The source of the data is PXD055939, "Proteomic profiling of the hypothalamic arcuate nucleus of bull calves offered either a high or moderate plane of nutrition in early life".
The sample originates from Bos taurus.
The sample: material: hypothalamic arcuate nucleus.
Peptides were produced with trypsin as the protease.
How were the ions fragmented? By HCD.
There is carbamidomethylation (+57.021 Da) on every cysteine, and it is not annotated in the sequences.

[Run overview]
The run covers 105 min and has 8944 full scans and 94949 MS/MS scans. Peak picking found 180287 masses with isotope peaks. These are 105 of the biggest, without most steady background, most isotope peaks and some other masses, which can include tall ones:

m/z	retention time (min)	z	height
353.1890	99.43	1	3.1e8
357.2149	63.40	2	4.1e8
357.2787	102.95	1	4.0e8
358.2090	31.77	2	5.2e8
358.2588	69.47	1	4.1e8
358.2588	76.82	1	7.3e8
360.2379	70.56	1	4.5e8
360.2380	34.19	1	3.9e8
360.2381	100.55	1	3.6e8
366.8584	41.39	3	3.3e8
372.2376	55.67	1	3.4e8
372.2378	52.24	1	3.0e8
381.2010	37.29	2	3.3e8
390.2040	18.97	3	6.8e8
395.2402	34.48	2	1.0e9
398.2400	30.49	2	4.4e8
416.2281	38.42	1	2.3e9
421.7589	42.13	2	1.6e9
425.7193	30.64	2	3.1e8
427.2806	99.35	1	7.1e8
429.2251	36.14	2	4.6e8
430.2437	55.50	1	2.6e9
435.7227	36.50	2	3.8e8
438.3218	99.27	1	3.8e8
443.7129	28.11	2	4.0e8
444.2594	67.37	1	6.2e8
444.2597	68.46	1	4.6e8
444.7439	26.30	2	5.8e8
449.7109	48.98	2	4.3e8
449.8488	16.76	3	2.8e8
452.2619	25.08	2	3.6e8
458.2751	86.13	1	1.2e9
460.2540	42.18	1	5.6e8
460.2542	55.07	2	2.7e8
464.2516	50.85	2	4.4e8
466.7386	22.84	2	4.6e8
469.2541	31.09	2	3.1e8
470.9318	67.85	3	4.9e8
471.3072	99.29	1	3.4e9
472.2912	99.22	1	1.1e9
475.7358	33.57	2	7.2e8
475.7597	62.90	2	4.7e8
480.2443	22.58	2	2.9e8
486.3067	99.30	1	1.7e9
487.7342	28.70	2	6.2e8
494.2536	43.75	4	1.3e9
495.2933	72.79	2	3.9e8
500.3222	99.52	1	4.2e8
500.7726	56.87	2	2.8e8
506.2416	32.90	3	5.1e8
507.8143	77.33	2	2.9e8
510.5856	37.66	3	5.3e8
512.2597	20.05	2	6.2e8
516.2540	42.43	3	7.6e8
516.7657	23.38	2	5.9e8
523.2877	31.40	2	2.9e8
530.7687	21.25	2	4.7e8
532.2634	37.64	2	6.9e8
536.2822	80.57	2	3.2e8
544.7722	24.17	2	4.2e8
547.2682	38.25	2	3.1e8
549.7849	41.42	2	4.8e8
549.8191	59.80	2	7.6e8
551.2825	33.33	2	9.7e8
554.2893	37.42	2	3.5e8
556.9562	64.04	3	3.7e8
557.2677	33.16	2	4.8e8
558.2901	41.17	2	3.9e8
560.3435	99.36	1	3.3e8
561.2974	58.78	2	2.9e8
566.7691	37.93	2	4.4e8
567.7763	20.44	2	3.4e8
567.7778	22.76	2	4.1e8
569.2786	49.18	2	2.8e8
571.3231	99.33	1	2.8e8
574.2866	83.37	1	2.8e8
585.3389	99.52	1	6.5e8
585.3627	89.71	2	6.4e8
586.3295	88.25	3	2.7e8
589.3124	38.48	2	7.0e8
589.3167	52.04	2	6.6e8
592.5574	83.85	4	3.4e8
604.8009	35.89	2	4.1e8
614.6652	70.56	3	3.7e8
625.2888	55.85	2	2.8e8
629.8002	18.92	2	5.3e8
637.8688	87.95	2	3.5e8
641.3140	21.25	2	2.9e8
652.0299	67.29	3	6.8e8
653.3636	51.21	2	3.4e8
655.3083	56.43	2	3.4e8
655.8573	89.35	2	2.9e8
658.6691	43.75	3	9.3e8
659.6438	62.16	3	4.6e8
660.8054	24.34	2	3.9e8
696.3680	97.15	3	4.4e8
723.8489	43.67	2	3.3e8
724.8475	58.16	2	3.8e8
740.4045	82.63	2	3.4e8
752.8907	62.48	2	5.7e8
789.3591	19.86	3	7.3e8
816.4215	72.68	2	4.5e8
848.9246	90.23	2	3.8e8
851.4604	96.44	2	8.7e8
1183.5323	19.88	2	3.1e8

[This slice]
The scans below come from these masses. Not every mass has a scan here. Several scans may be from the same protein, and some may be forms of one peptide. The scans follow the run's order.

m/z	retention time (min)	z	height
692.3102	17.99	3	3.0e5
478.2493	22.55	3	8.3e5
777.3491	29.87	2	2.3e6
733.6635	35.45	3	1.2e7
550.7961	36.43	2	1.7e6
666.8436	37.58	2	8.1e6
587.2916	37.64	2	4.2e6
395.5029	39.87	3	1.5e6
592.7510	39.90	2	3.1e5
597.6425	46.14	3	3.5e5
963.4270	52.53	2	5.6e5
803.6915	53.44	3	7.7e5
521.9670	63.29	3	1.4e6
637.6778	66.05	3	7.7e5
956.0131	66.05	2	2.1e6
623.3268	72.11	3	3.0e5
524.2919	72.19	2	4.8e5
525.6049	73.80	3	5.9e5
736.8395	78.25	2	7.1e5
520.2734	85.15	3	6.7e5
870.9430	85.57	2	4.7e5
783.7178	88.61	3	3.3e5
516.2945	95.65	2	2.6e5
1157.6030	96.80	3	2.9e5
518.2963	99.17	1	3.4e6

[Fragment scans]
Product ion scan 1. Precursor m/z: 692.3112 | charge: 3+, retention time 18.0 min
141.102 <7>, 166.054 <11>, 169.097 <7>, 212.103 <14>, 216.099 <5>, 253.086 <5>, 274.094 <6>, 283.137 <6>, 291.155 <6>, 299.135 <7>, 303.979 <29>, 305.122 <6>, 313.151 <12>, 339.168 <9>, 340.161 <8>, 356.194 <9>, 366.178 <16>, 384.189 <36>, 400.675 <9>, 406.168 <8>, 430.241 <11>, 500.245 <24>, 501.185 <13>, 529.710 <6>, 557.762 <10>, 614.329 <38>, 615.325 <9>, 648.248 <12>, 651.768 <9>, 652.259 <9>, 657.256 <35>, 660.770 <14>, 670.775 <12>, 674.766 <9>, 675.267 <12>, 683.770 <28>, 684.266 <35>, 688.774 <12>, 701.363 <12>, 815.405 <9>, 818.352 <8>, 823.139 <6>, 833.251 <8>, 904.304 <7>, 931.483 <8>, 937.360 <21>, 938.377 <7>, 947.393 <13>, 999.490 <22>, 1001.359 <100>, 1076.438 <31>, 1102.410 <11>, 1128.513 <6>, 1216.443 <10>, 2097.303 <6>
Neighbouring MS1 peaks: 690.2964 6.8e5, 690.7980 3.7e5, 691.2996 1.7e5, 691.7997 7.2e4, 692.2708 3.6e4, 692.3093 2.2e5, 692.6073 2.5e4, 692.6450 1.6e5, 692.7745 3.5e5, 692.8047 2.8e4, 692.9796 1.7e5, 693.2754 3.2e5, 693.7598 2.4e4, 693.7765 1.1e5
Assignments: 430.241 -> y4+ | 614.329 -> y6+ +PS | 701.363 -> y7+ +S | 815.405 -> y8+ +N | 999.490 -> y10+ +PS | 500.245 -> y10++ | 1128.513 -> y11+ +E | 818.352 -> b7+ | 947.393 -> b8+ +E | 1076.438 -> b9+ +E | 400.675 -> b7-H2O++ | 529.710 -> b9-H2O++ | 299.135 -> internal-PSN | 339.168 -> internal-PSPG
Leading candidate: KEDESQTEEPSNSPSPGTR - 0.90

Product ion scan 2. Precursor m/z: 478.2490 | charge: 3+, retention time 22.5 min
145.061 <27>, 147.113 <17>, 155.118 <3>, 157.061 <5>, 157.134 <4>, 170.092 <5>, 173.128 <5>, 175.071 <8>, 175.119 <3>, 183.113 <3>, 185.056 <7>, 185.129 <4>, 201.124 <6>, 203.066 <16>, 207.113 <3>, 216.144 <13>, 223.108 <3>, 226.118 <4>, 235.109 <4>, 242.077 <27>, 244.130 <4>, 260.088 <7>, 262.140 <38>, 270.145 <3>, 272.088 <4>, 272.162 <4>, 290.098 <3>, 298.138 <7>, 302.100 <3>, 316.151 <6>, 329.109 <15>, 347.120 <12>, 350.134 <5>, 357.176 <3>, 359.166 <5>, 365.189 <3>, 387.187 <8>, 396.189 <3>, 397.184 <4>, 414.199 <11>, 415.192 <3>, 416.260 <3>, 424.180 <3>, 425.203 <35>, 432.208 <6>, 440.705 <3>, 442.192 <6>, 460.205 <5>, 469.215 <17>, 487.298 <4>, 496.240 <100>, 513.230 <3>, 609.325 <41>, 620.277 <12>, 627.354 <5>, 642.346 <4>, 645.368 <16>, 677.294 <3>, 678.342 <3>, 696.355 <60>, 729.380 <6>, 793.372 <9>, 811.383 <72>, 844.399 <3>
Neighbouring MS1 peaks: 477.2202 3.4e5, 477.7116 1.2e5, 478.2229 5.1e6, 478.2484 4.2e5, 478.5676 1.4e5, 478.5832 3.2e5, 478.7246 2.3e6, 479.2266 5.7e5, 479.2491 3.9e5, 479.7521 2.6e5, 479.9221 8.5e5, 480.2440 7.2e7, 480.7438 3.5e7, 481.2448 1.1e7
Assignments: 175.119 -> y1+ +R | 416.260 -> y3+ +LQ | 487.298 -> y4+ +A | 645.368 -> y6+ +GT | 226.118 -> b3+ +AGP | 620.277 -> b6+ +HEQ | 359.166 -> b7++ +P | 627.354 -> y6-H2O+ | 414.199 -> b9-H2O++
Leading candidate: AGPHEQPAGTALQR - 0.90
Likely interfering peptide: GSDSIAYDK [z=2] - 145.061 -> b2+ | 147.113 -> y1+ | 260.088 -> b3+ | 262.140 -> y2+ | 347.120 -> b4+ | 425.203 -> y3+ | 460.205 -> b5+ | 496.240 -> y4+ | 609.325 -> y5+ | 696.355 -> y6+ | 811.383 -> y7+

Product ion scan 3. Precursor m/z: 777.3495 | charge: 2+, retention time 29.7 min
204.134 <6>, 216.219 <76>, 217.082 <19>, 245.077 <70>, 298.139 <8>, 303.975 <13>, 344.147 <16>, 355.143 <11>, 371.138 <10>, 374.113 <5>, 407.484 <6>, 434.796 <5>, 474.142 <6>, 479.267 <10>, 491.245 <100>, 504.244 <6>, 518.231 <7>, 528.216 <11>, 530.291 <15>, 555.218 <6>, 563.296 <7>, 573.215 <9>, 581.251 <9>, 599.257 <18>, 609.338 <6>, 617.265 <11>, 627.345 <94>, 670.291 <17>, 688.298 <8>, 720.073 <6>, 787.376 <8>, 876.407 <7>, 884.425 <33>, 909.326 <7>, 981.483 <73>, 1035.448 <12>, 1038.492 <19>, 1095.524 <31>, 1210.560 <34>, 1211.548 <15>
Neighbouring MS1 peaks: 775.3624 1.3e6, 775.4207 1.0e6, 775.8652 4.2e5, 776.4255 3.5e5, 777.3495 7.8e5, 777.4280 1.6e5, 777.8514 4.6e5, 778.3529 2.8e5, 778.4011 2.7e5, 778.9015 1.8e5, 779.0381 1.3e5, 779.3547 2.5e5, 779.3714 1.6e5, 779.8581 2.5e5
Assignments: 530.291 -> y6+ | 627.345 -> y7+ +P | 787.376 -> y8+ +C | 884.425 -> y9+ +P | 981.483 -> y10+ +P | 491.245 -> y10++ | 1038.492 -> y11+ +G | 1095.524 -> y12+ +G | 1210.560 -> y13+ +D | 245.077 -> b2+ +DE | 344.147 -> b3+ +V | 573.215 -> b6+ +DGG | 609.338 -> y7-H2O+ | 217.082 -> a2+ | 355.143 -> internal-PPC
Leading candidate: DEVDGGPPCPPGGTAK - 0.99

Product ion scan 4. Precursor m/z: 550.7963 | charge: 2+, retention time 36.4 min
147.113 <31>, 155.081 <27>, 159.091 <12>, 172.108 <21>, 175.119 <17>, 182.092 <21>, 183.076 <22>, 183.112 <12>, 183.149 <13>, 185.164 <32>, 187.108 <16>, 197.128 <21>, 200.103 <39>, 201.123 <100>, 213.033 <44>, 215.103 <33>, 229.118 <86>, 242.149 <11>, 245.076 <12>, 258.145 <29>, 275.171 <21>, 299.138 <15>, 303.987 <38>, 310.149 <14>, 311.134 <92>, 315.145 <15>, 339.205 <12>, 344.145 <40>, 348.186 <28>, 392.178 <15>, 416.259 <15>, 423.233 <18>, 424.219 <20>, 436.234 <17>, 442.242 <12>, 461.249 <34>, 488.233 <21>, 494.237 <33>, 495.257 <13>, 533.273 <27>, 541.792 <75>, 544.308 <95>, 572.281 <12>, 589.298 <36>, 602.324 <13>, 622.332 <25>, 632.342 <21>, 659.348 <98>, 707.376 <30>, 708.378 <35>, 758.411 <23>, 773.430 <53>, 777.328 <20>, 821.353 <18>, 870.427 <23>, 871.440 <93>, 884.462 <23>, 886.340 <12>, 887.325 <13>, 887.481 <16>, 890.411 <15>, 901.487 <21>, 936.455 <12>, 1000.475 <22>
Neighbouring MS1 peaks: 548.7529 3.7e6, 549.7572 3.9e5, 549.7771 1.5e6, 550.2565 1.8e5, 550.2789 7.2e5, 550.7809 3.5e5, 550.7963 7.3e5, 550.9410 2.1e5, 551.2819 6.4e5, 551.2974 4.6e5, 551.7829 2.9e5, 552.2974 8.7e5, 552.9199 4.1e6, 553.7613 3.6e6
Assignments: 147.113 -> y1+ +K | 275.171 -> y2+ +Q | 461.249 -> y3+ +W | 773.430 -> y6+ +LAQ | 901.487 -> y7+ +Q | 200.103 -> b2+ +QA | 258.145 -> y2-NH3+ | 572.281 -> y4-NH3+ | 884.462 -> y7-NH3+ | 182.092 -> b2-H2O+ | 183.076 -> b2-NH3+ | 310.149 -> b3-H2O+ | 311.134 -> b3-NH3+ | 423.233 -> b4-H2O+ | 424.219 -> b4-NH3+ | 495.257 -> b5-NH3+ | 622.332 -> b6-H2O+ | 172.108 -> a2+ | 541.792 -> p-H2O++ | 159.091 -> Imm-W
Leading candidate: QAQLAQWQK - 0.99
Likely interfering peptide: VDEVGGEALGR [z=2] - 175.119 -> y1+ | 215.103 -> b2+ | 344.145 -> b3+ | 416.259 -> y4+ | 602.324 -> y6+ | 659.348 -> y7+ | 758.411 -> y8+

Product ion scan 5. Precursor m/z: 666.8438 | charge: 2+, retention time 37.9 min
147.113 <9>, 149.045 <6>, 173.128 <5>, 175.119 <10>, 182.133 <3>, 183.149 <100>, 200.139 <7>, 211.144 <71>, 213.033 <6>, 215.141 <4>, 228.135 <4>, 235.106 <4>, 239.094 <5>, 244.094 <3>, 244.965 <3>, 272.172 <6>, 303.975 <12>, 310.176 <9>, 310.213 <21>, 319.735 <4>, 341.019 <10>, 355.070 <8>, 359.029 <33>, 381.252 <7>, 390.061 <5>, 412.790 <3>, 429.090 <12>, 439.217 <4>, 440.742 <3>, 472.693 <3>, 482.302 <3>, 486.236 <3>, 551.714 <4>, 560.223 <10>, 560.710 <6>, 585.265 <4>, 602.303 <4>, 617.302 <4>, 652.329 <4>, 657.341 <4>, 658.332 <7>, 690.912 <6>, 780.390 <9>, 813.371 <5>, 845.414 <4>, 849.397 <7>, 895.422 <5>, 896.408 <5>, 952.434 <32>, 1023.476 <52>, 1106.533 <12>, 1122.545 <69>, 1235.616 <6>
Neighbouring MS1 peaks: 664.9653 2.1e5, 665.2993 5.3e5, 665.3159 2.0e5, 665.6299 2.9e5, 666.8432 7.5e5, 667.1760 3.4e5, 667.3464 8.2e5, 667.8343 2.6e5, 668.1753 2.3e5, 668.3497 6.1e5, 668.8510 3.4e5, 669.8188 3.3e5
Assignments: 147.113 -> y1+ +K | 310.176 -> y2+ +Y | 439.217 -> y3+ +E | 652.329 -> y5+ +NV | 780.390 -> y6+ +Q | 895.422 -> y7+ +D | 952.434 -> y8+ +G | 1023.476 -> y9+ +A | 1122.545 -> y10+ +V | 1235.616 -> y11+ +I | 211.144 -> b2+ +PI | 310.213 -> b3+ +V | 381.252 -> b4+ +A | 183.149 -> a2+ | 658.332 -> p-NH3++ | 228.135 -> internal-VAG | 244.094 -> internal-DQ
Leading candidate: PIVAGDQNVEYK - 0.99

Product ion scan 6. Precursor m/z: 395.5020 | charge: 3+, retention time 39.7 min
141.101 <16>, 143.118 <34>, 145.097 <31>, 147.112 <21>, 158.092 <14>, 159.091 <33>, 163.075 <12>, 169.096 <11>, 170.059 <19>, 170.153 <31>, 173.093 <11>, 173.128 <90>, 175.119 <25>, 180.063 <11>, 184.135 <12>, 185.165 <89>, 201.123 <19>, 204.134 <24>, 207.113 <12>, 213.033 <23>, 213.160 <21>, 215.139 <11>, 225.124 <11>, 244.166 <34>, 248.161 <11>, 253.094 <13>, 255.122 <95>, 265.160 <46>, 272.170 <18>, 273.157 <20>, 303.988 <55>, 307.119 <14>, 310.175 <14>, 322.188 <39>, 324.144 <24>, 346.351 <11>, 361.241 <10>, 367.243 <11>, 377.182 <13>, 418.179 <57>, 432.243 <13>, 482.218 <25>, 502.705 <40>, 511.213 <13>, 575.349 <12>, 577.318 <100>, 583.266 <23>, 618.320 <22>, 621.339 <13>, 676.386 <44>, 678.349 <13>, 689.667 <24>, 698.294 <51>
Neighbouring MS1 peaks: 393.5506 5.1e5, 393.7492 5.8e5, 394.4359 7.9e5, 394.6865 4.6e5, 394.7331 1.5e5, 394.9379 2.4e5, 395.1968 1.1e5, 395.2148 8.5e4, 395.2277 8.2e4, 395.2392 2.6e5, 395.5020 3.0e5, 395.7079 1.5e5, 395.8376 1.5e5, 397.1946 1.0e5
Assignments: 175.119 -> y1+ +R | 322.188 -> y2+ +F | 482.218 -> y3+ +C | 583.266 -> y4+ +T | 698.294 -> y5+ +D | 418.179 -> y6++ +H | 158.092 -> y1-NH3+ | 502.705 -> y7-NH3++ | 159.091 -> Imm-W
Leading candidate: YWHDTCFR - 0.99

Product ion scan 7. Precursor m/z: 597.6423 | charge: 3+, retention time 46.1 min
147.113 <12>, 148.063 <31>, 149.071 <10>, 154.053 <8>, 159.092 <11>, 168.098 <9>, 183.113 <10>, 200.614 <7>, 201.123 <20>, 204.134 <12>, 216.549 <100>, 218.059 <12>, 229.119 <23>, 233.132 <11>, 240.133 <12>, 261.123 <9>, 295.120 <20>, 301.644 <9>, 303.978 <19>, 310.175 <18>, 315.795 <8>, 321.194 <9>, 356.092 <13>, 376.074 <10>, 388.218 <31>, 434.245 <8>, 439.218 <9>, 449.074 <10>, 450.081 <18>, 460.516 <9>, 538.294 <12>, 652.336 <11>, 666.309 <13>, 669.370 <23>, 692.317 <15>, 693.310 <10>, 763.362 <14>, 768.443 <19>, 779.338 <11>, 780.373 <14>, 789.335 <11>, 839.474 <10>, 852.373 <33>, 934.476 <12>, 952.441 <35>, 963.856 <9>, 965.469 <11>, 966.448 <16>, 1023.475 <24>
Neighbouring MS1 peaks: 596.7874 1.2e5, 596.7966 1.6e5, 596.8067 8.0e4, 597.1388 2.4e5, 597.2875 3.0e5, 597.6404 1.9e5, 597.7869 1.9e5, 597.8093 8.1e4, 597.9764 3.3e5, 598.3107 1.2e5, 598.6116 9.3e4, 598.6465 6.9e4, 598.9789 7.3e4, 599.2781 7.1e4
Relative to scan 5, the neutral mass is about 458.23 Da heavier. The peaks in common include scan 5's y1+, y2+, y3+, y5+, y6+, y8+ and y9+. Shifted by that mass: that scan's b2+ to 669.370 (b6+ here), b3+ to 768.443 (b7+ here), b4+ to 839.474 (b8+ here).
Assignments: 147.113 -> y1+ +K | 310.175 -> y2+ +Y | 439.218 -> y3+ +E | 538.294 -> y4+ +V | 652.336 -> y5+ +N | 780.373 -> y6+ +Q | 952.441 -> y8+ +GD | 1023.475 -> y9+ +A | 218.059 -> b2+ +GC | 669.370 -> b6+ | 768.443 -> b7+ +V | 839.474 -> b8+ +A | 763.362 -> y6-NH3+
Leading candidate: GCLKPIVAGDQNVEYK - 0.99

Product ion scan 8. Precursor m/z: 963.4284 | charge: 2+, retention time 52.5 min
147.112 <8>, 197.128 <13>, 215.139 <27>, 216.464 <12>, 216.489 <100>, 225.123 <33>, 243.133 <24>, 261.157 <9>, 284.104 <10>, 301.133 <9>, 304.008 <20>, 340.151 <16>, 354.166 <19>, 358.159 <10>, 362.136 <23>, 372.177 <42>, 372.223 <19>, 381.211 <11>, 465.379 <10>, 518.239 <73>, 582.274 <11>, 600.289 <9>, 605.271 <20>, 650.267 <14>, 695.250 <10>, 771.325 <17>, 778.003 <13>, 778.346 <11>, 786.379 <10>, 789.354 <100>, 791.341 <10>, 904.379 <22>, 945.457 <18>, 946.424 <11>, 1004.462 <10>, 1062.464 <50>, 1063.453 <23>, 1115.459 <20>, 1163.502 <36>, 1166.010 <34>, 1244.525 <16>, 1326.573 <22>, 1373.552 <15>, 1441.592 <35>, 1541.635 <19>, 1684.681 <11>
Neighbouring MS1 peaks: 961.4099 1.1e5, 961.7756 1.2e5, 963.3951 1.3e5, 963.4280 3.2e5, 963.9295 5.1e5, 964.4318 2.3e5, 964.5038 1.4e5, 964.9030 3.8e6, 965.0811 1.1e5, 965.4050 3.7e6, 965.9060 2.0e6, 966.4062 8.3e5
Assignments: 147.112 -> y1+ +K | 261.157 -> y2+ +N | 518.239 -> y4+ +PC | 605.271 -> y5+ +S | 789.354 -> y7+ +PS | 904.379 -> y8+ +D | 1062.464 -> y10+ +GT | 1163.502 -> y11+ +T | 1326.573 -> y12+ +Y | 1441.592 -> y13+ +D | 243.133 -> b2+ +EI | 372.177 -> b3+ +E | 600.289 -> b5+ +ID | 225.123 -> b2-H2O+ | 354.166 -> b3-H2O+ | 582.274 -> b5-H2O+ | 1004.462 -> b9-H2O+ | 215.139 -> a2+ | 340.151 -> internal-EID-H2O | 358.159 -> internal-EID
Leading candidate: EIEIDYTGTDPSSPCNK - 0.99

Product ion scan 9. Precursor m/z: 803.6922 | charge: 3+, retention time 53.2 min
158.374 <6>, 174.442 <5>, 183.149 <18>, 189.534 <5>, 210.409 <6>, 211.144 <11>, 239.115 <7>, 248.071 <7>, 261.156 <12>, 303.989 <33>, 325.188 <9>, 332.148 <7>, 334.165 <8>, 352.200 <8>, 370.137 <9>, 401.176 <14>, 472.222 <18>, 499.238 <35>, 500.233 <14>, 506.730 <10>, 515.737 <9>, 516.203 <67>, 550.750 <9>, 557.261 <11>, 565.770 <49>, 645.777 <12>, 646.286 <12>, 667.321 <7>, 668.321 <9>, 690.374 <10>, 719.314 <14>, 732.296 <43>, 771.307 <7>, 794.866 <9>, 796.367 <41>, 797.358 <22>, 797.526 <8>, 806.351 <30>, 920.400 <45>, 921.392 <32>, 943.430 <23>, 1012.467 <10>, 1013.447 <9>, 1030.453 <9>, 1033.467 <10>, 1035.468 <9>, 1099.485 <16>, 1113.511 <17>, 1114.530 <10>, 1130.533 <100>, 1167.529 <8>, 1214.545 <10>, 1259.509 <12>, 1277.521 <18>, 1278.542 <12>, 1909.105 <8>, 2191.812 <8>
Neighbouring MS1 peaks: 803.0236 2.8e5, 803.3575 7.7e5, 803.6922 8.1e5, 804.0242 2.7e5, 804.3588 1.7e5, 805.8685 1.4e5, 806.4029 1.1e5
Assignments: 261.156 -> y2+ +NK | 719.314 -> y6+ | 806.351 -> y7+ +S | 920.400 -> y8+ +N | 1033.467 -> y9+ +L | 1130.533 -> y10+ +P | 565.770 -> y10++ | 645.777 -> y11++ +C | 239.115 -> b2+ +TH | 352.200 -> b3+ +I | 499.238 -> b4+ +M[Oxidation] | 667.321 -> b6+ +PA | 334.165 -> b6++ | 796.367 -> b7+ +E | 943.430 -> b8+ +F | 472.222 -> b8++ | 1030.453 -> b9+ +S | 515.737 -> b9++ | 1277.521 -> b11+ +SC | 1113.511 -> y10-NH3+ | 557.261 -> y10-NH3++ | 1012.467 -> b9-H2O+ | 506.730 -> b9-H2O++ | 1099.485 -> b10-H2O+ | 1259.509 -> b11-H2O+ | 797.358 -> p-NH3+++ | 183.149 -> internal-PL-CO | 211.144 -> internal-PL | 248.071 -> internal-SC | 325.188 -> internal-PLN | 668.321 -> b6+ isotope
Leading candidate: THIM[Oxidation]PAEFSSCPLNSDEDVNK with an M+2 precursor - 0.99

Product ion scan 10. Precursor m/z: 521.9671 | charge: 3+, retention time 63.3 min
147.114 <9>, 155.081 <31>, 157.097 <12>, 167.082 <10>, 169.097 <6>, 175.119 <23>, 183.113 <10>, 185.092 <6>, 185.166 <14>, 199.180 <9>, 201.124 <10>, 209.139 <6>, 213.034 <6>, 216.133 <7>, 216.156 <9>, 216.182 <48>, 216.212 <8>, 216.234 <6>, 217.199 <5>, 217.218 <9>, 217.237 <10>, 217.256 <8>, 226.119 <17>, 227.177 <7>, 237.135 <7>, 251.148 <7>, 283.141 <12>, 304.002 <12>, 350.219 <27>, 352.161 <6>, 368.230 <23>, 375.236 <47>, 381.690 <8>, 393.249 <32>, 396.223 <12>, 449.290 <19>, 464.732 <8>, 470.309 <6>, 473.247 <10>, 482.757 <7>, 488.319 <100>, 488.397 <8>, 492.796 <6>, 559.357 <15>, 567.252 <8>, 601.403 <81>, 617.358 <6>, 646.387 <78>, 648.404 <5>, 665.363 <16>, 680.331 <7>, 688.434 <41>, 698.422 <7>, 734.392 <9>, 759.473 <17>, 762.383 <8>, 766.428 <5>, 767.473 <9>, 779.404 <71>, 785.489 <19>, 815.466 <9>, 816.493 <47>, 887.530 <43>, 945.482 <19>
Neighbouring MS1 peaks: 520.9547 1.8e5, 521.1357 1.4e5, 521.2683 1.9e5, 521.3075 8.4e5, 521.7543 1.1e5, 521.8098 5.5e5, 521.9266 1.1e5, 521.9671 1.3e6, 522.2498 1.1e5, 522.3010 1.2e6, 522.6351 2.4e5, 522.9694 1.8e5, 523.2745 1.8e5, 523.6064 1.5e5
Assignments: 175.119 -> y1+ +R | 375.236 -> y3+ +TV | 488.319 -> y4+ +L | 601.403 -> y5+ +L | 688.434 -> y6+ +S | 785.489 -> y7+ +P | 393.249 -> y7++ | 350.219 -> b3+ +VLH | 449.290 -> b4+ +V | 665.363 -> b6+ +SE | 779.404 -> b7+ +N | 470.309 -> y4-H2O+ | 767.473 -> y7-H2O+ | 762.383 -> b7-NH3+ | 381.690 -> b7-NH3++ | 945.482 -> b9-H2O+ | 473.247 -> b9-H2O++ | 185.166 -> a2+ | 157.097 -> internal-PS-CO | 167.082 -> internal-PS-H2O | 183.113 -> internal-SL-H2O | 185.092 -> internal-PS | 199.180 -> internal-LL-CO | 201.124 -> internal-SL | 209.139 -> internal-HV-CO | 227.177 -> internal-LL | 237.135 -> internal-HV | 251.148 -> internal-LH
Leading candidate: VLHVSENPSLLTVR - 0.99
Likely interfering peptide: GPAGLSSALLR [z=2] - 155.081 -> b2+ | 226.119 -> b3+ | 283.141 -> b4+ | 396.223 -> b5+ | 559.357 -> y5+ | 646.387 -> y6+ | 759.473 -> y7+ | 816.493 -> y8+ | 887.530 -> y9+

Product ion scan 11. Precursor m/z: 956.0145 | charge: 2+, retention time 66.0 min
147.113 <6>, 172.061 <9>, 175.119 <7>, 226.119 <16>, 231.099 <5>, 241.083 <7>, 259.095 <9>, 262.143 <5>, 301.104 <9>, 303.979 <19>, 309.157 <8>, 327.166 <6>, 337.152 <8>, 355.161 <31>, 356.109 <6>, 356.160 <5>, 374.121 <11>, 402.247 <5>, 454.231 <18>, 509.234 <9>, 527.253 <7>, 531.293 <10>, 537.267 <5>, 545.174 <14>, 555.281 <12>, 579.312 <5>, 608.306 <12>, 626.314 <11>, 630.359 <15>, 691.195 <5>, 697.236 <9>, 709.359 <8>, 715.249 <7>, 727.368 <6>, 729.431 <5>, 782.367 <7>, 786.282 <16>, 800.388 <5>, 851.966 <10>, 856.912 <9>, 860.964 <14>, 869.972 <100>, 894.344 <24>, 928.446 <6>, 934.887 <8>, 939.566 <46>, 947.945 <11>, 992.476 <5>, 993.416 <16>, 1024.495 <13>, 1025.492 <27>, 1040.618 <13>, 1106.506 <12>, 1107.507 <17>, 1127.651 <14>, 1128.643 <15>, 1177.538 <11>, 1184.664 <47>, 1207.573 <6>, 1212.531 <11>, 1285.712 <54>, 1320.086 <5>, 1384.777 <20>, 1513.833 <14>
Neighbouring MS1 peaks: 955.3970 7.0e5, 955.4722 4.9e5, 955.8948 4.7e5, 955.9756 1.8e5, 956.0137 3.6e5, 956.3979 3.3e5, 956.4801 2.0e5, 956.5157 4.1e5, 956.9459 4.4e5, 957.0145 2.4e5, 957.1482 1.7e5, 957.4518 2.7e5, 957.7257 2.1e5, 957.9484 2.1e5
Assignments: 175.119 -> y1+ +R | 402.247 -> y3+ +QV | 531.293 -> y4+ +E | 630.359 -> y5+ +V | 729.431 -> y6+ +V | 939.566 -> y8+ +PL | 1040.618 -> y9+ +T | 1127.651 -> y10+ +S | 1184.664 -> y11+ +G | 1285.712 -> y12+ +T | 1384.777 -> y13+ +V | 1513.833 -> y14+ +E | 869.972 -> y17++ +PGA | 327.166 -> b4+ | 527.253 -> b6+ +AE | 626.314 -> b7+ +V | 727.368 -> b8+ +T | 860.964 -> y17-H2O++ | 309.157 -> b4-H2O+ | 509.234 -> b6-H2O+ | 608.306 -> b7-H2O+ | 709.359 -> b8-H2O+ | 226.119 -> internal-PGA | 355.161 -> internal-PGAE | 454.231 -> internal-PGAEV | 555.281 -> internal-PGAEVT
Leading candidate: ATPGAEVTGSTPLVVEQVR - 0.99

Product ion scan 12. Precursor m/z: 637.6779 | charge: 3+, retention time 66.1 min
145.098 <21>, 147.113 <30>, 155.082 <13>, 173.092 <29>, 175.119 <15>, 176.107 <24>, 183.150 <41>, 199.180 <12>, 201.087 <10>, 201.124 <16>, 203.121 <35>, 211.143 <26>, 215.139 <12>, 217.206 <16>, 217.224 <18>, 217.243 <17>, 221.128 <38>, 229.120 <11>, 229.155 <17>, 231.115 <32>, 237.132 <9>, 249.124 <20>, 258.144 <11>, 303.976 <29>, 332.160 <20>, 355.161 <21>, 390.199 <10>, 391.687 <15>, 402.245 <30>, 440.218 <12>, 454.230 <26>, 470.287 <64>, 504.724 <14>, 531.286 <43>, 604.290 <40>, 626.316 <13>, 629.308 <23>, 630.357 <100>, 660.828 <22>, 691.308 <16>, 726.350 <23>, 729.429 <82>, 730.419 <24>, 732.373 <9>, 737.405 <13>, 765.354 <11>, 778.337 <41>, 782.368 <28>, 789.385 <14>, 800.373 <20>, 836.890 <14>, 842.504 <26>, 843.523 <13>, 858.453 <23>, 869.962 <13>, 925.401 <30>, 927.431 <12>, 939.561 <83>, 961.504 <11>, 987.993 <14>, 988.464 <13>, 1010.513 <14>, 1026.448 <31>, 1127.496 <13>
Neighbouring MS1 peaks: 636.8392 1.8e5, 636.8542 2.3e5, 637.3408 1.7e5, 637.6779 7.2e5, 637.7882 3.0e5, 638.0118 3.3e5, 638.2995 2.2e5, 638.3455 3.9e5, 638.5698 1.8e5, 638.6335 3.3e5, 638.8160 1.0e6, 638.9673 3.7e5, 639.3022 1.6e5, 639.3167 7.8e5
The same neutral mass as scan 11, at another charge and at about the same time. The peaks in common include scan 11's b7+, y1+, y3+, y4+, y5+, y6+, y8+ and y17++.
Assignments: 175.119 -> y1+ +R | 402.245 -> y3+ +QV | 531.286 -> y4+ +E | 630.357 -> y5+ +V | 729.429 -> y6+ +V | 842.504 -> y7+ +L | 939.561 -> y8+ +P | 470.287 -> y8++ | 869.962 -> y17++ | 173.092 -> b2+ +AT | 626.316 -> b7+ | 155.082 -> b2-H2O+ | 145.098 -> a2+ | 258.144 -> internal-VTG | 355.161 -> internal-PGAE | 454.230 -> internal-PGAEV
Leading candidate: ATPGAEVTGSTPLVVEQVR - 0.99

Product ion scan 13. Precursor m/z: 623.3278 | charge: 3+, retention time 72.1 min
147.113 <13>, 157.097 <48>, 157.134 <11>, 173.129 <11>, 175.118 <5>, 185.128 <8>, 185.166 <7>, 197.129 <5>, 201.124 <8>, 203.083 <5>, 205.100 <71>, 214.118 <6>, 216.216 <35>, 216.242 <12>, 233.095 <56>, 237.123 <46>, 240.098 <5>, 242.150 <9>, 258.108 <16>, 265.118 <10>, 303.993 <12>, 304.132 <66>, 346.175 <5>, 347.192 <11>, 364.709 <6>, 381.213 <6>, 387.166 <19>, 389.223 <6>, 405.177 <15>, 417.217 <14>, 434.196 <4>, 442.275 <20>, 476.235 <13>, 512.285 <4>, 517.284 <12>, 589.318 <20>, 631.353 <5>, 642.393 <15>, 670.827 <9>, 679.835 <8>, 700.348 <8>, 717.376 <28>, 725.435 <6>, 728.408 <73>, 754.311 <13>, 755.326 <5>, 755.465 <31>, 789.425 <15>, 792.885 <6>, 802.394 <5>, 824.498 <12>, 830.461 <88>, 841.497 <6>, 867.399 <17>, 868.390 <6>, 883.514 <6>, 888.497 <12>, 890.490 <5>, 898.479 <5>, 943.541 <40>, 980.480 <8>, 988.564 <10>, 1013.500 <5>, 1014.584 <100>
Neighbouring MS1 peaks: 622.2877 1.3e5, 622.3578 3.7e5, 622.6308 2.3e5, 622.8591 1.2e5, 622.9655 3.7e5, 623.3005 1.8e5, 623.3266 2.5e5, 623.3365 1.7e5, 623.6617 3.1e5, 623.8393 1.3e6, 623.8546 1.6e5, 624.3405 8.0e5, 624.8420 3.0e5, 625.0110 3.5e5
Assignments: 175.118 -> y1+ +R | 442.275 -> y4+ +PVA | 642.393 -> y6+ +SL | 789.425 -> y7+ +M[Oxidation] | 888.497 -> y8+ +V | 754.311 -> b7+ | 867.399 -> b8+ +I | 434.196 -> b8++ | 980.480 -> b9+ +I | 824.498 -> y8-CH4SO+
Leading candidate: EHSNTANIIVM[Oxidation]SLPVAR - 0.90
Likely interfering peptide: TMAILQIEAEK [z=2] - 147.113 -> y1+ | 233.095 -> b2+ | 304.132 -> b3+ | 347.192 -> y3+ | 417.217 -> b4+ | 476.235 -> y4+ | 589.318 -> y5+ | 717.376 -> y6+ | 830.461 -> y7+ | 943.541 -> y8+ | 1014.584 -> y9+

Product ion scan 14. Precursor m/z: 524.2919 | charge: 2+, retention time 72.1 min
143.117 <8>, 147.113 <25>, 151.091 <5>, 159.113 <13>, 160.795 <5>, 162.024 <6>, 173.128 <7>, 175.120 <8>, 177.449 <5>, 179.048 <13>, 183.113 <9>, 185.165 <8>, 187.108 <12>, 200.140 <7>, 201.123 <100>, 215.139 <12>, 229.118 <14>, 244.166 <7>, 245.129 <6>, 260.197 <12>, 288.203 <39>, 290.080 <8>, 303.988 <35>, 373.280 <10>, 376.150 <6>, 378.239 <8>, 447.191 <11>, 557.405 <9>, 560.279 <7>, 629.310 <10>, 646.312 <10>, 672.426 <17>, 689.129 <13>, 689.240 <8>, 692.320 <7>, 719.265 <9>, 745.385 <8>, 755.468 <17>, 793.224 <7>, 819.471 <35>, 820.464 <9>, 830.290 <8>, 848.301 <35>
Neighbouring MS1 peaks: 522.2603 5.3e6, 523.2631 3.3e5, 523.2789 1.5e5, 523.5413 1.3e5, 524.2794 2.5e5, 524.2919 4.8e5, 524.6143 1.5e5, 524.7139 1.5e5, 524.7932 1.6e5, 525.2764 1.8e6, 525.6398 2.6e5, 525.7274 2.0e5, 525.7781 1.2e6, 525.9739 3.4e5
Assignments: 147.113 -> y1+ +K | 260.197 -> y2+ +L | 373.280 -> y3+ +I | 557.405 -> y5+ +AL | 672.426 -> y6+ +D | 819.471 -> y7+ +M[Oxidation] | 229.118 -> b2+ +DI | 376.150 -> b3+ +M[Oxidation] | 755.468 -> y7-CH4SO+ | 201.123 -> a2+ | 447.191 -> internal-IM[Oxidation]DA
Leading candidate: DIM[Oxidation]DALILK - 0.99

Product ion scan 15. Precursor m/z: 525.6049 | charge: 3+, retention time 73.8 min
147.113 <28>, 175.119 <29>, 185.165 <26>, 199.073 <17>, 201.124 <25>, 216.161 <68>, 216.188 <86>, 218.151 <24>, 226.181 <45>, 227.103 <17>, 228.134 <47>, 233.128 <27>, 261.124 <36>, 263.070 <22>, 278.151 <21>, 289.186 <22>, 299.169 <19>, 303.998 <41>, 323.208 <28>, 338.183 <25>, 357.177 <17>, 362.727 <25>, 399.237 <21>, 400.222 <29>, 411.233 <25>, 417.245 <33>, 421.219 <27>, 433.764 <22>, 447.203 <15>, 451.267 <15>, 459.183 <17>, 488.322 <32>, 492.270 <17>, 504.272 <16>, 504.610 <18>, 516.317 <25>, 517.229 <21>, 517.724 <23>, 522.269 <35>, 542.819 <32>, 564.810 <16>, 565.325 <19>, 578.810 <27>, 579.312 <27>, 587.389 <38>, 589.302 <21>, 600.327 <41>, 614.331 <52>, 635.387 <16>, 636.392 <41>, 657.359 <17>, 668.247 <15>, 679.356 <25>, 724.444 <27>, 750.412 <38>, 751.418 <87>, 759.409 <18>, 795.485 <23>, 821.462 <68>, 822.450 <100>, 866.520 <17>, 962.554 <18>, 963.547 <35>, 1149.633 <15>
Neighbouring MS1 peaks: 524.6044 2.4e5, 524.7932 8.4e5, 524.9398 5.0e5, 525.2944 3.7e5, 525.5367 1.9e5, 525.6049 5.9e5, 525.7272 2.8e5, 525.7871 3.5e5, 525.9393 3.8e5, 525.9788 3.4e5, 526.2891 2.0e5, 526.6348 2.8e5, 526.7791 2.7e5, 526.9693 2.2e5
Assignments: 175.119 -> y1+ +R | 488.322 -> y4+ +TVL | 587.389 -> y5+ +V | 724.444 -> y6+ +H | 362.727 -> y6++ | 795.485 -> y7+ +A | 866.520 -> y8+ +A | 433.764 -> y8++ | 542.819 -> y10++ +FA | 600.327 -> y11++ +D | 263.070 -> b2+ +M[Oxidation]D | 199.073 -> b2-CH4SO+ | 504.272 -> p-CH4SO+++ | 504.610 -> p-CH4SO+++ isotope
Leading candidate: M[Oxidation]DLDFAAAHVTVLR - 0.99
Likely interfering peptide: GGIADALLYR [z=2] - 228.134 -> b3+ | 299.169 -> b4+ | 338.183 -> y2+ | 451.267 -> y3+ | 635.387 -> y5+ | 750.412 -> y6+

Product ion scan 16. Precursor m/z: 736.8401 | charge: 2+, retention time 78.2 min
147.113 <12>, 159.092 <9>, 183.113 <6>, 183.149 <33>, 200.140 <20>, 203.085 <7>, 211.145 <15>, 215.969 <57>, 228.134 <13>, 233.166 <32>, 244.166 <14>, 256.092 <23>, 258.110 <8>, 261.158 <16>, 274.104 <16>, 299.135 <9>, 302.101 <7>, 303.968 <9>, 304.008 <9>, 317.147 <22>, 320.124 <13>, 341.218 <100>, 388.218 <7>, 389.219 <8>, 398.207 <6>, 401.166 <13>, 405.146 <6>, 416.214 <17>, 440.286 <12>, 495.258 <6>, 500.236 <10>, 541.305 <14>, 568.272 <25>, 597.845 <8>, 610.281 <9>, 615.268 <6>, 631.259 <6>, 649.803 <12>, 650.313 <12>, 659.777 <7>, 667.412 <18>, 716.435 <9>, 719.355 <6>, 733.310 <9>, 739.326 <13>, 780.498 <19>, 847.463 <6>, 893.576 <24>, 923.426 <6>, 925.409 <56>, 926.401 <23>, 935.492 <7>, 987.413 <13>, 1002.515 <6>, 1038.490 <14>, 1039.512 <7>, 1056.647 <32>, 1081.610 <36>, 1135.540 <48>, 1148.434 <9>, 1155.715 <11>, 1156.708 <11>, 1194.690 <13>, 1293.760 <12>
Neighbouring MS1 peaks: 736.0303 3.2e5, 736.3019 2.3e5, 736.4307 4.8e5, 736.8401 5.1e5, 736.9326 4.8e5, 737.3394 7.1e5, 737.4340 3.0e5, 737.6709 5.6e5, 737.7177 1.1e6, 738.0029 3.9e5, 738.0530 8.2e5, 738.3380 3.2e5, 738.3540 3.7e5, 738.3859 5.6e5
Assignments: 147.113 -> y1+ +K | 495.258 -> y4+ +FNS | 610.281 -> y5+ +D | 739.326 -> y6+ +E | 925.409 -> y7+ +W | 1038.490 -> y8+ +I | 1135.540 -> y9+ +P | 568.272 -> y9++ | 649.803 -> y10++ +Y | 320.124 -> b3-H2O+ | 159.092 -> Imm-W
Leading candidate: SSYPIWEDFNSK - 0.99
Likely interfering peptide: TSQVYLIVQVPPK [z=2] - 244.166 -> y2+ | 317.147 -> b3+ | 341.218 -> y3+ | 416.214 -> b4+ | 440.286 -> y4+ | 667.412 -> y6+ | 780.498 -> y7+ | 893.576 -> y8+ | 1056.647 -> y9+ | 1155.715 -> y10+

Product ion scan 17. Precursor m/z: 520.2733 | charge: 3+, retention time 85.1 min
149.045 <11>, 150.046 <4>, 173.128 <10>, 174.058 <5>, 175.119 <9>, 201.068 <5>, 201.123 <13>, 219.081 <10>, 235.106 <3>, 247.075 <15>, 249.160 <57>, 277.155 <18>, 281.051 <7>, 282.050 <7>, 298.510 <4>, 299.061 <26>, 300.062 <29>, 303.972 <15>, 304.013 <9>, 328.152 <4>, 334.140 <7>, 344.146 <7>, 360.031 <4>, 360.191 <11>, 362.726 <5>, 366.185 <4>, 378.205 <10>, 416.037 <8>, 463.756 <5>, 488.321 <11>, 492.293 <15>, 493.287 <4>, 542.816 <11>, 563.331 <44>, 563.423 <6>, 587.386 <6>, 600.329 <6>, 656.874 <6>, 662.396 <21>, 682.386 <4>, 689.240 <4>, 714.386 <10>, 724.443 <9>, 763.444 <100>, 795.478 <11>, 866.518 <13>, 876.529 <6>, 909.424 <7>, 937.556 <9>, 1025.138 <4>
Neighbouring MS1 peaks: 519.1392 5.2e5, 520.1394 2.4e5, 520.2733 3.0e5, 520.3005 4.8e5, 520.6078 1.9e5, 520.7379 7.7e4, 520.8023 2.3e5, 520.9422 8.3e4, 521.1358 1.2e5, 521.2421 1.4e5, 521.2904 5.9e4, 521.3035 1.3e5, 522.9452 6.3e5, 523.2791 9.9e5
Compared with scan 15, the neutral mass is about 15.99 Da lighter. Recurring here: scan 15's y4+, y5+, y6+, y6++, y7+, y8+, y10++ and y11++. Moved by the same mass: that scan's b2+ to 247.075.
Assignments: 175.119 -> y1+ +R | 488.321 -> y4+ +TVL | 587.386 -> y5+ +V | 724.443 -> y6+ +H | 362.726 -> y6++ | 795.478 -> y7+ +A | 866.518 -> y8+ +A | 937.556 -> y9+ +A | 542.816 -> y10++ +F | 600.329 -> y11++ +D | 656.874 -> y12++ +L | 714.386 -> y13++ +D | 247.075 -> b2+ +MD | 219.081 -> a2+ | 334.140 -> internal-DFA | 344.146 -> internal-DLD
Leading candidate: MDLDFAAAHVTVLR - 0.99
Likely interfering peptide: YLTVAAVFR [z=2] - 277.155 -> b2+ | 378.205 -> b3+ | 492.293 -> y4+ | 563.331 -> y5+ | 662.396 -> y6+ | 763.444 -> y7+ | 876.529 -> y8+

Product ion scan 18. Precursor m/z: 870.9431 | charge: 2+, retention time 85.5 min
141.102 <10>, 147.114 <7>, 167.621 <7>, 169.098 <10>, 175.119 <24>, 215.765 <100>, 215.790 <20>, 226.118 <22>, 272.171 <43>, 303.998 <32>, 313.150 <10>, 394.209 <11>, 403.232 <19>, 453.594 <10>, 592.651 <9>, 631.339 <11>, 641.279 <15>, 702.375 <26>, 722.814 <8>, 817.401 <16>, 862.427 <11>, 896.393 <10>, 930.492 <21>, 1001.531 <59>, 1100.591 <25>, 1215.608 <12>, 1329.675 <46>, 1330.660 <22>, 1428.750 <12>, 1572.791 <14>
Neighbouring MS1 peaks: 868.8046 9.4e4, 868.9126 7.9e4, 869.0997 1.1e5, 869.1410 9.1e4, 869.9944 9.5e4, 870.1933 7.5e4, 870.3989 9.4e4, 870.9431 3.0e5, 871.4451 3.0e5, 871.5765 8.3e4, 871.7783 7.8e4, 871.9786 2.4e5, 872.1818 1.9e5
Assignments: 175.119 -> y1+ +R | 403.232 -> y3+ +LD | 631.339 -> y5+ +LD | 702.375 -> y6+ +A | 817.401 -> y7+ +D | 930.492 -> y8+ +L | 1001.531 -> y9+ +A | 1100.591 -> y10+ +V | 1215.608 -> y11+ +D | 1329.675 -> y12+ +N | 1428.750 -> y13+ +V | 1572.791 -> y15+ +GS | 169.098 -> b2+ +PA | 226.118 -> b3+ +G | 313.150 -> b4+ +S | 641.279 -> b7+ +VND | 394.209 -> b5-H2O+ | 141.102 -> a2+ | 862.427 -> p-NH3++
Leading candidate: PAGSVNDVALDALDLDR - 0.99

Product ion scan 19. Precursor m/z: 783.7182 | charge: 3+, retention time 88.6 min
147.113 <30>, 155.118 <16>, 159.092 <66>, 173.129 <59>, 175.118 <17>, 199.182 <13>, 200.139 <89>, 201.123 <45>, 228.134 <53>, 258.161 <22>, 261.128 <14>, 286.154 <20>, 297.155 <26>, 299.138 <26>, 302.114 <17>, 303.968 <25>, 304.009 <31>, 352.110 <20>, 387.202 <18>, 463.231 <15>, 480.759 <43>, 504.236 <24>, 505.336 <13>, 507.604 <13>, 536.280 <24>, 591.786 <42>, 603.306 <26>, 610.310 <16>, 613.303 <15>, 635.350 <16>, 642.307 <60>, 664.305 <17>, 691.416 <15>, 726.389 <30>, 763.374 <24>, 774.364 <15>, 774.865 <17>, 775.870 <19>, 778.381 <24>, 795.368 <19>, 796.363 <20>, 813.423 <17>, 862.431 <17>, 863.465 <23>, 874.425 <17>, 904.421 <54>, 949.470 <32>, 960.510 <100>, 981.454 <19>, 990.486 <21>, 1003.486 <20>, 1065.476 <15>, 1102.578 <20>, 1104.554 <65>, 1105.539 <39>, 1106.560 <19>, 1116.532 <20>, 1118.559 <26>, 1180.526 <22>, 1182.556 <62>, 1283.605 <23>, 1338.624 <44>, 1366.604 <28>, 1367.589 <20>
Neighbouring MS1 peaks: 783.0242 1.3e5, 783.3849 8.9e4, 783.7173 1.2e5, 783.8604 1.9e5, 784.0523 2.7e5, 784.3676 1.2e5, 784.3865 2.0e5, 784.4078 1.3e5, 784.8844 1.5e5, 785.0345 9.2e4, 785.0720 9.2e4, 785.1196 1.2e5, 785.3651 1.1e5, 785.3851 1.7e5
Assignments: 175.118 -> y1+ +R | 536.280 -> y4+ +DFV | 635.350 -> y5+ +V | 863.465 -> y7+ +DL | 960.510 -> y8+ +P | 480.759 -> y8++ | 1104.554 -> y10+ +GS | 613.303 -> b6+ | 726.389 -> b7+ +L | 813.423 -> b8+ +S | 1116.532 -> b11+ +SSE
Leading candidate: IGHGTFLSSSEEGSPDLVDFVR - 0.90
Likely interfering peptide: NISFTVWDVGGQDK [z=2] - 147.113 -> y1+ | 228.134 -> b2+ | 504.236 -> y5+ | 603.306 -> y6+ | 1003.486 -> y9+ | 1338.624 -> y12+

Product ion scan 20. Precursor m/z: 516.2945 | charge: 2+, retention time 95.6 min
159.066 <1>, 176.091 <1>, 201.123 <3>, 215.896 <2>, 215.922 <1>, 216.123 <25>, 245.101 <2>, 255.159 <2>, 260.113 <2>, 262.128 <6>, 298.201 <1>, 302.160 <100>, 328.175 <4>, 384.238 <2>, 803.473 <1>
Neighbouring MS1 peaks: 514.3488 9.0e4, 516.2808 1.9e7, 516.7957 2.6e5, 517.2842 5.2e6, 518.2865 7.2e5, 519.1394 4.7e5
Assignments: 803.473 -> y7+ | 201.123 -> a2+
Leading candidate: DIMDALILK - 0.60; else another sequence or form - 0.40

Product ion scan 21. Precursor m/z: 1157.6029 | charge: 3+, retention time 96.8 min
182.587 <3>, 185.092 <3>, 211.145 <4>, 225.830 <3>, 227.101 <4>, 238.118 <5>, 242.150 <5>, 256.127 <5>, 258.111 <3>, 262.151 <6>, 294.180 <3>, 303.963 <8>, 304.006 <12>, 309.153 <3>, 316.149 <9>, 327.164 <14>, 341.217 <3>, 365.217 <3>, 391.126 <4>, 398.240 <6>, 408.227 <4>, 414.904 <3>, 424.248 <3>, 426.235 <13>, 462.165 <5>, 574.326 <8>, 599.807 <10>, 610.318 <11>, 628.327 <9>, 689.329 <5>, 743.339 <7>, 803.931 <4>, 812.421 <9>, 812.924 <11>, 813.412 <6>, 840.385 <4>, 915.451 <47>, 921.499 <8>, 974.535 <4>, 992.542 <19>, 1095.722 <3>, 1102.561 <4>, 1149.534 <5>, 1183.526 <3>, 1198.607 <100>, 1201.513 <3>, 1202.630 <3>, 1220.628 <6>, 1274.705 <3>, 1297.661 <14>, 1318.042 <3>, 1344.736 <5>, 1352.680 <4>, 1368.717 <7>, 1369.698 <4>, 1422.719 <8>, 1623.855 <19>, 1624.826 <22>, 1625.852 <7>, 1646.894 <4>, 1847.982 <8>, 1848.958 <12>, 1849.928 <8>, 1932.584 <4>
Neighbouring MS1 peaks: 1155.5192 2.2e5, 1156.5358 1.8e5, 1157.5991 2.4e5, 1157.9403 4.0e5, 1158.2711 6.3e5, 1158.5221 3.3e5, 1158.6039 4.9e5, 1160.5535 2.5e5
Assignments: 262.151 -> y2+ +SR | 574.326 -> y6+ | 915.451 -> y9+ +PED | 1198.607 -> y12+ +PSV | 599.807 -> y12++ | 1297.661 -> y13+ +V | 1368.717 -> y14+ +A | 1623.855 -> y17+ +PGT | 812.421 -> y17++ | 242.150 -> b3+ +LAG | 341.217 -> b4+ +V | 398.240 -> b5+ +G | 628.327 -> b7+ +ET | 921.499 -> b10+ +PPV | 992.542 -> b11+ +A | 1344.736 -> b15+ | 1847.982 -> b20+ | 610.318 -> b7-H2O+ | 974.535 -> b11-H2O+ | 185.092 -> internal-PS | 211.145 -> internal-PL | 227.101 -> internal-PE | 238.118 -> internal-PGT-H2O | 256.127 -> internal-PGT | 294.180 -> internal-PPV | 327.164 -> internal-PGTA | 365.217 -> internal-PPVA | 391.126 -> internal-AGM[Oxidation]D | 426.235 -> internal-PGTAV | 812.924 -> y17++ isotope
Leading candidate: LAGVGETPPVAPLAAAGM[Oxidation]DLPGTAVPSVPEDAAAVSR - 0.90

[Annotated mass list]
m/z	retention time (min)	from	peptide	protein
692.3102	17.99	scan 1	KEDESQTEEPSNSPSPGTR	EVL
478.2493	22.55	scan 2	AGPHEQPAGTALQR	MTSS2
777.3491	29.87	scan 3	DEVDGGPPCPPGGTAK	TMEM30A
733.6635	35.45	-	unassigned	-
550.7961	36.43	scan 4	QAQLAQWQK	COA3
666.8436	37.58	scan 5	PIVAGDQNVEYK	FHL1
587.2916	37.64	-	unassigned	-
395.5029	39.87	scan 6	YWHDTCFR	FHL1
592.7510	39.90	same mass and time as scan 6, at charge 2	YWHDTCFR	FHL1
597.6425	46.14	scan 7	GCLKPIVAGDQNVEYK	FHL1
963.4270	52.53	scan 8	EIEIDYTGTDPSSPCNK	TMEM30A
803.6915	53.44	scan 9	THIM[Oxidation]PAEFSSCPLNSDEDVNK with an M+2 precursor	Ester hydrolase C11orf54 homolog (Q2HJH3)
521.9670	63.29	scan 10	VLHVSENPSLLTVR	LRRC47
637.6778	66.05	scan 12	ATPGAEVTGSTPLVVEQVR	LRRC47
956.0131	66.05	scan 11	ATPGAEVTGSTPLVVEQVR	LRRC47
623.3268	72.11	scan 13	EHSNTANIIVM[Oxidation]SLPVAR	SLC12A2
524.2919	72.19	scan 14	DIM[Oxidation]DALILK	LRRC47
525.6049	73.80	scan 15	M[Oxidation]DLDFAAAHVTVLR	LRRC47
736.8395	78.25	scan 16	SSYPIWEDFNSK	MTSS2
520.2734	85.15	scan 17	MDLDFAAAHVTVLR	LRRC47
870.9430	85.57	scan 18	PAGSVNDVALDALDLDR	EVL
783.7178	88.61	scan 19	IGHGTFLSSSEEGSPDLVDFVR	MAPDA
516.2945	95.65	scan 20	DIMDALILK (uncertain)	LRRC47, if the peptide is right
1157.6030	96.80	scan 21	LAGVGETPPVAPLAAAGM[Oxidation]DLPGTAVPSVPEDAAAVSR	SLC12A2
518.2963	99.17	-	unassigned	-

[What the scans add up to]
- Scans 1 and 18: 2 peptides of Ena/VASP-like protein (EVL, E1BHY1). These scans cover residues 298-316 and 373-389 of its 423 residues.
- Scans 2 and 16: 2 peptides of MTSS I-BAR domain containing 2 (MTSS2, F1MGT3). These scans cover residues 136-147 and 492-505 of its 852 residues.
- Scans 3 and 8: 2 peptides of Cell cycle control protein 50A (TMEM30A, Q17QL5). These scans cover residues 9-24 and 77-93 of its 361 residues.
- Scans 5, 6 and 7: 3 peptides of Four and a half LIM domains protein 1 (FHL1, A0AAA9S5Q9). These scans cover residues 79-86 and 122-137 of its 299 residues.
- Scans 10, 11, 12, 14, 15 and 17: 4 peptides of Leucine rich repeat containing 47 (LRRC47, A0AAA9TA93). These scans cover residues 372-385, 564-572, 606-624 and 640-653 of its 653 residues. Scan 20 may belong here too.
- Scans 13 and 21: 2 peptides of Solute carrier family 12 member 2 (SLC12A2, F1MS08). These scans cover residues 15-51 and 1150-1166 of its 1204 residues.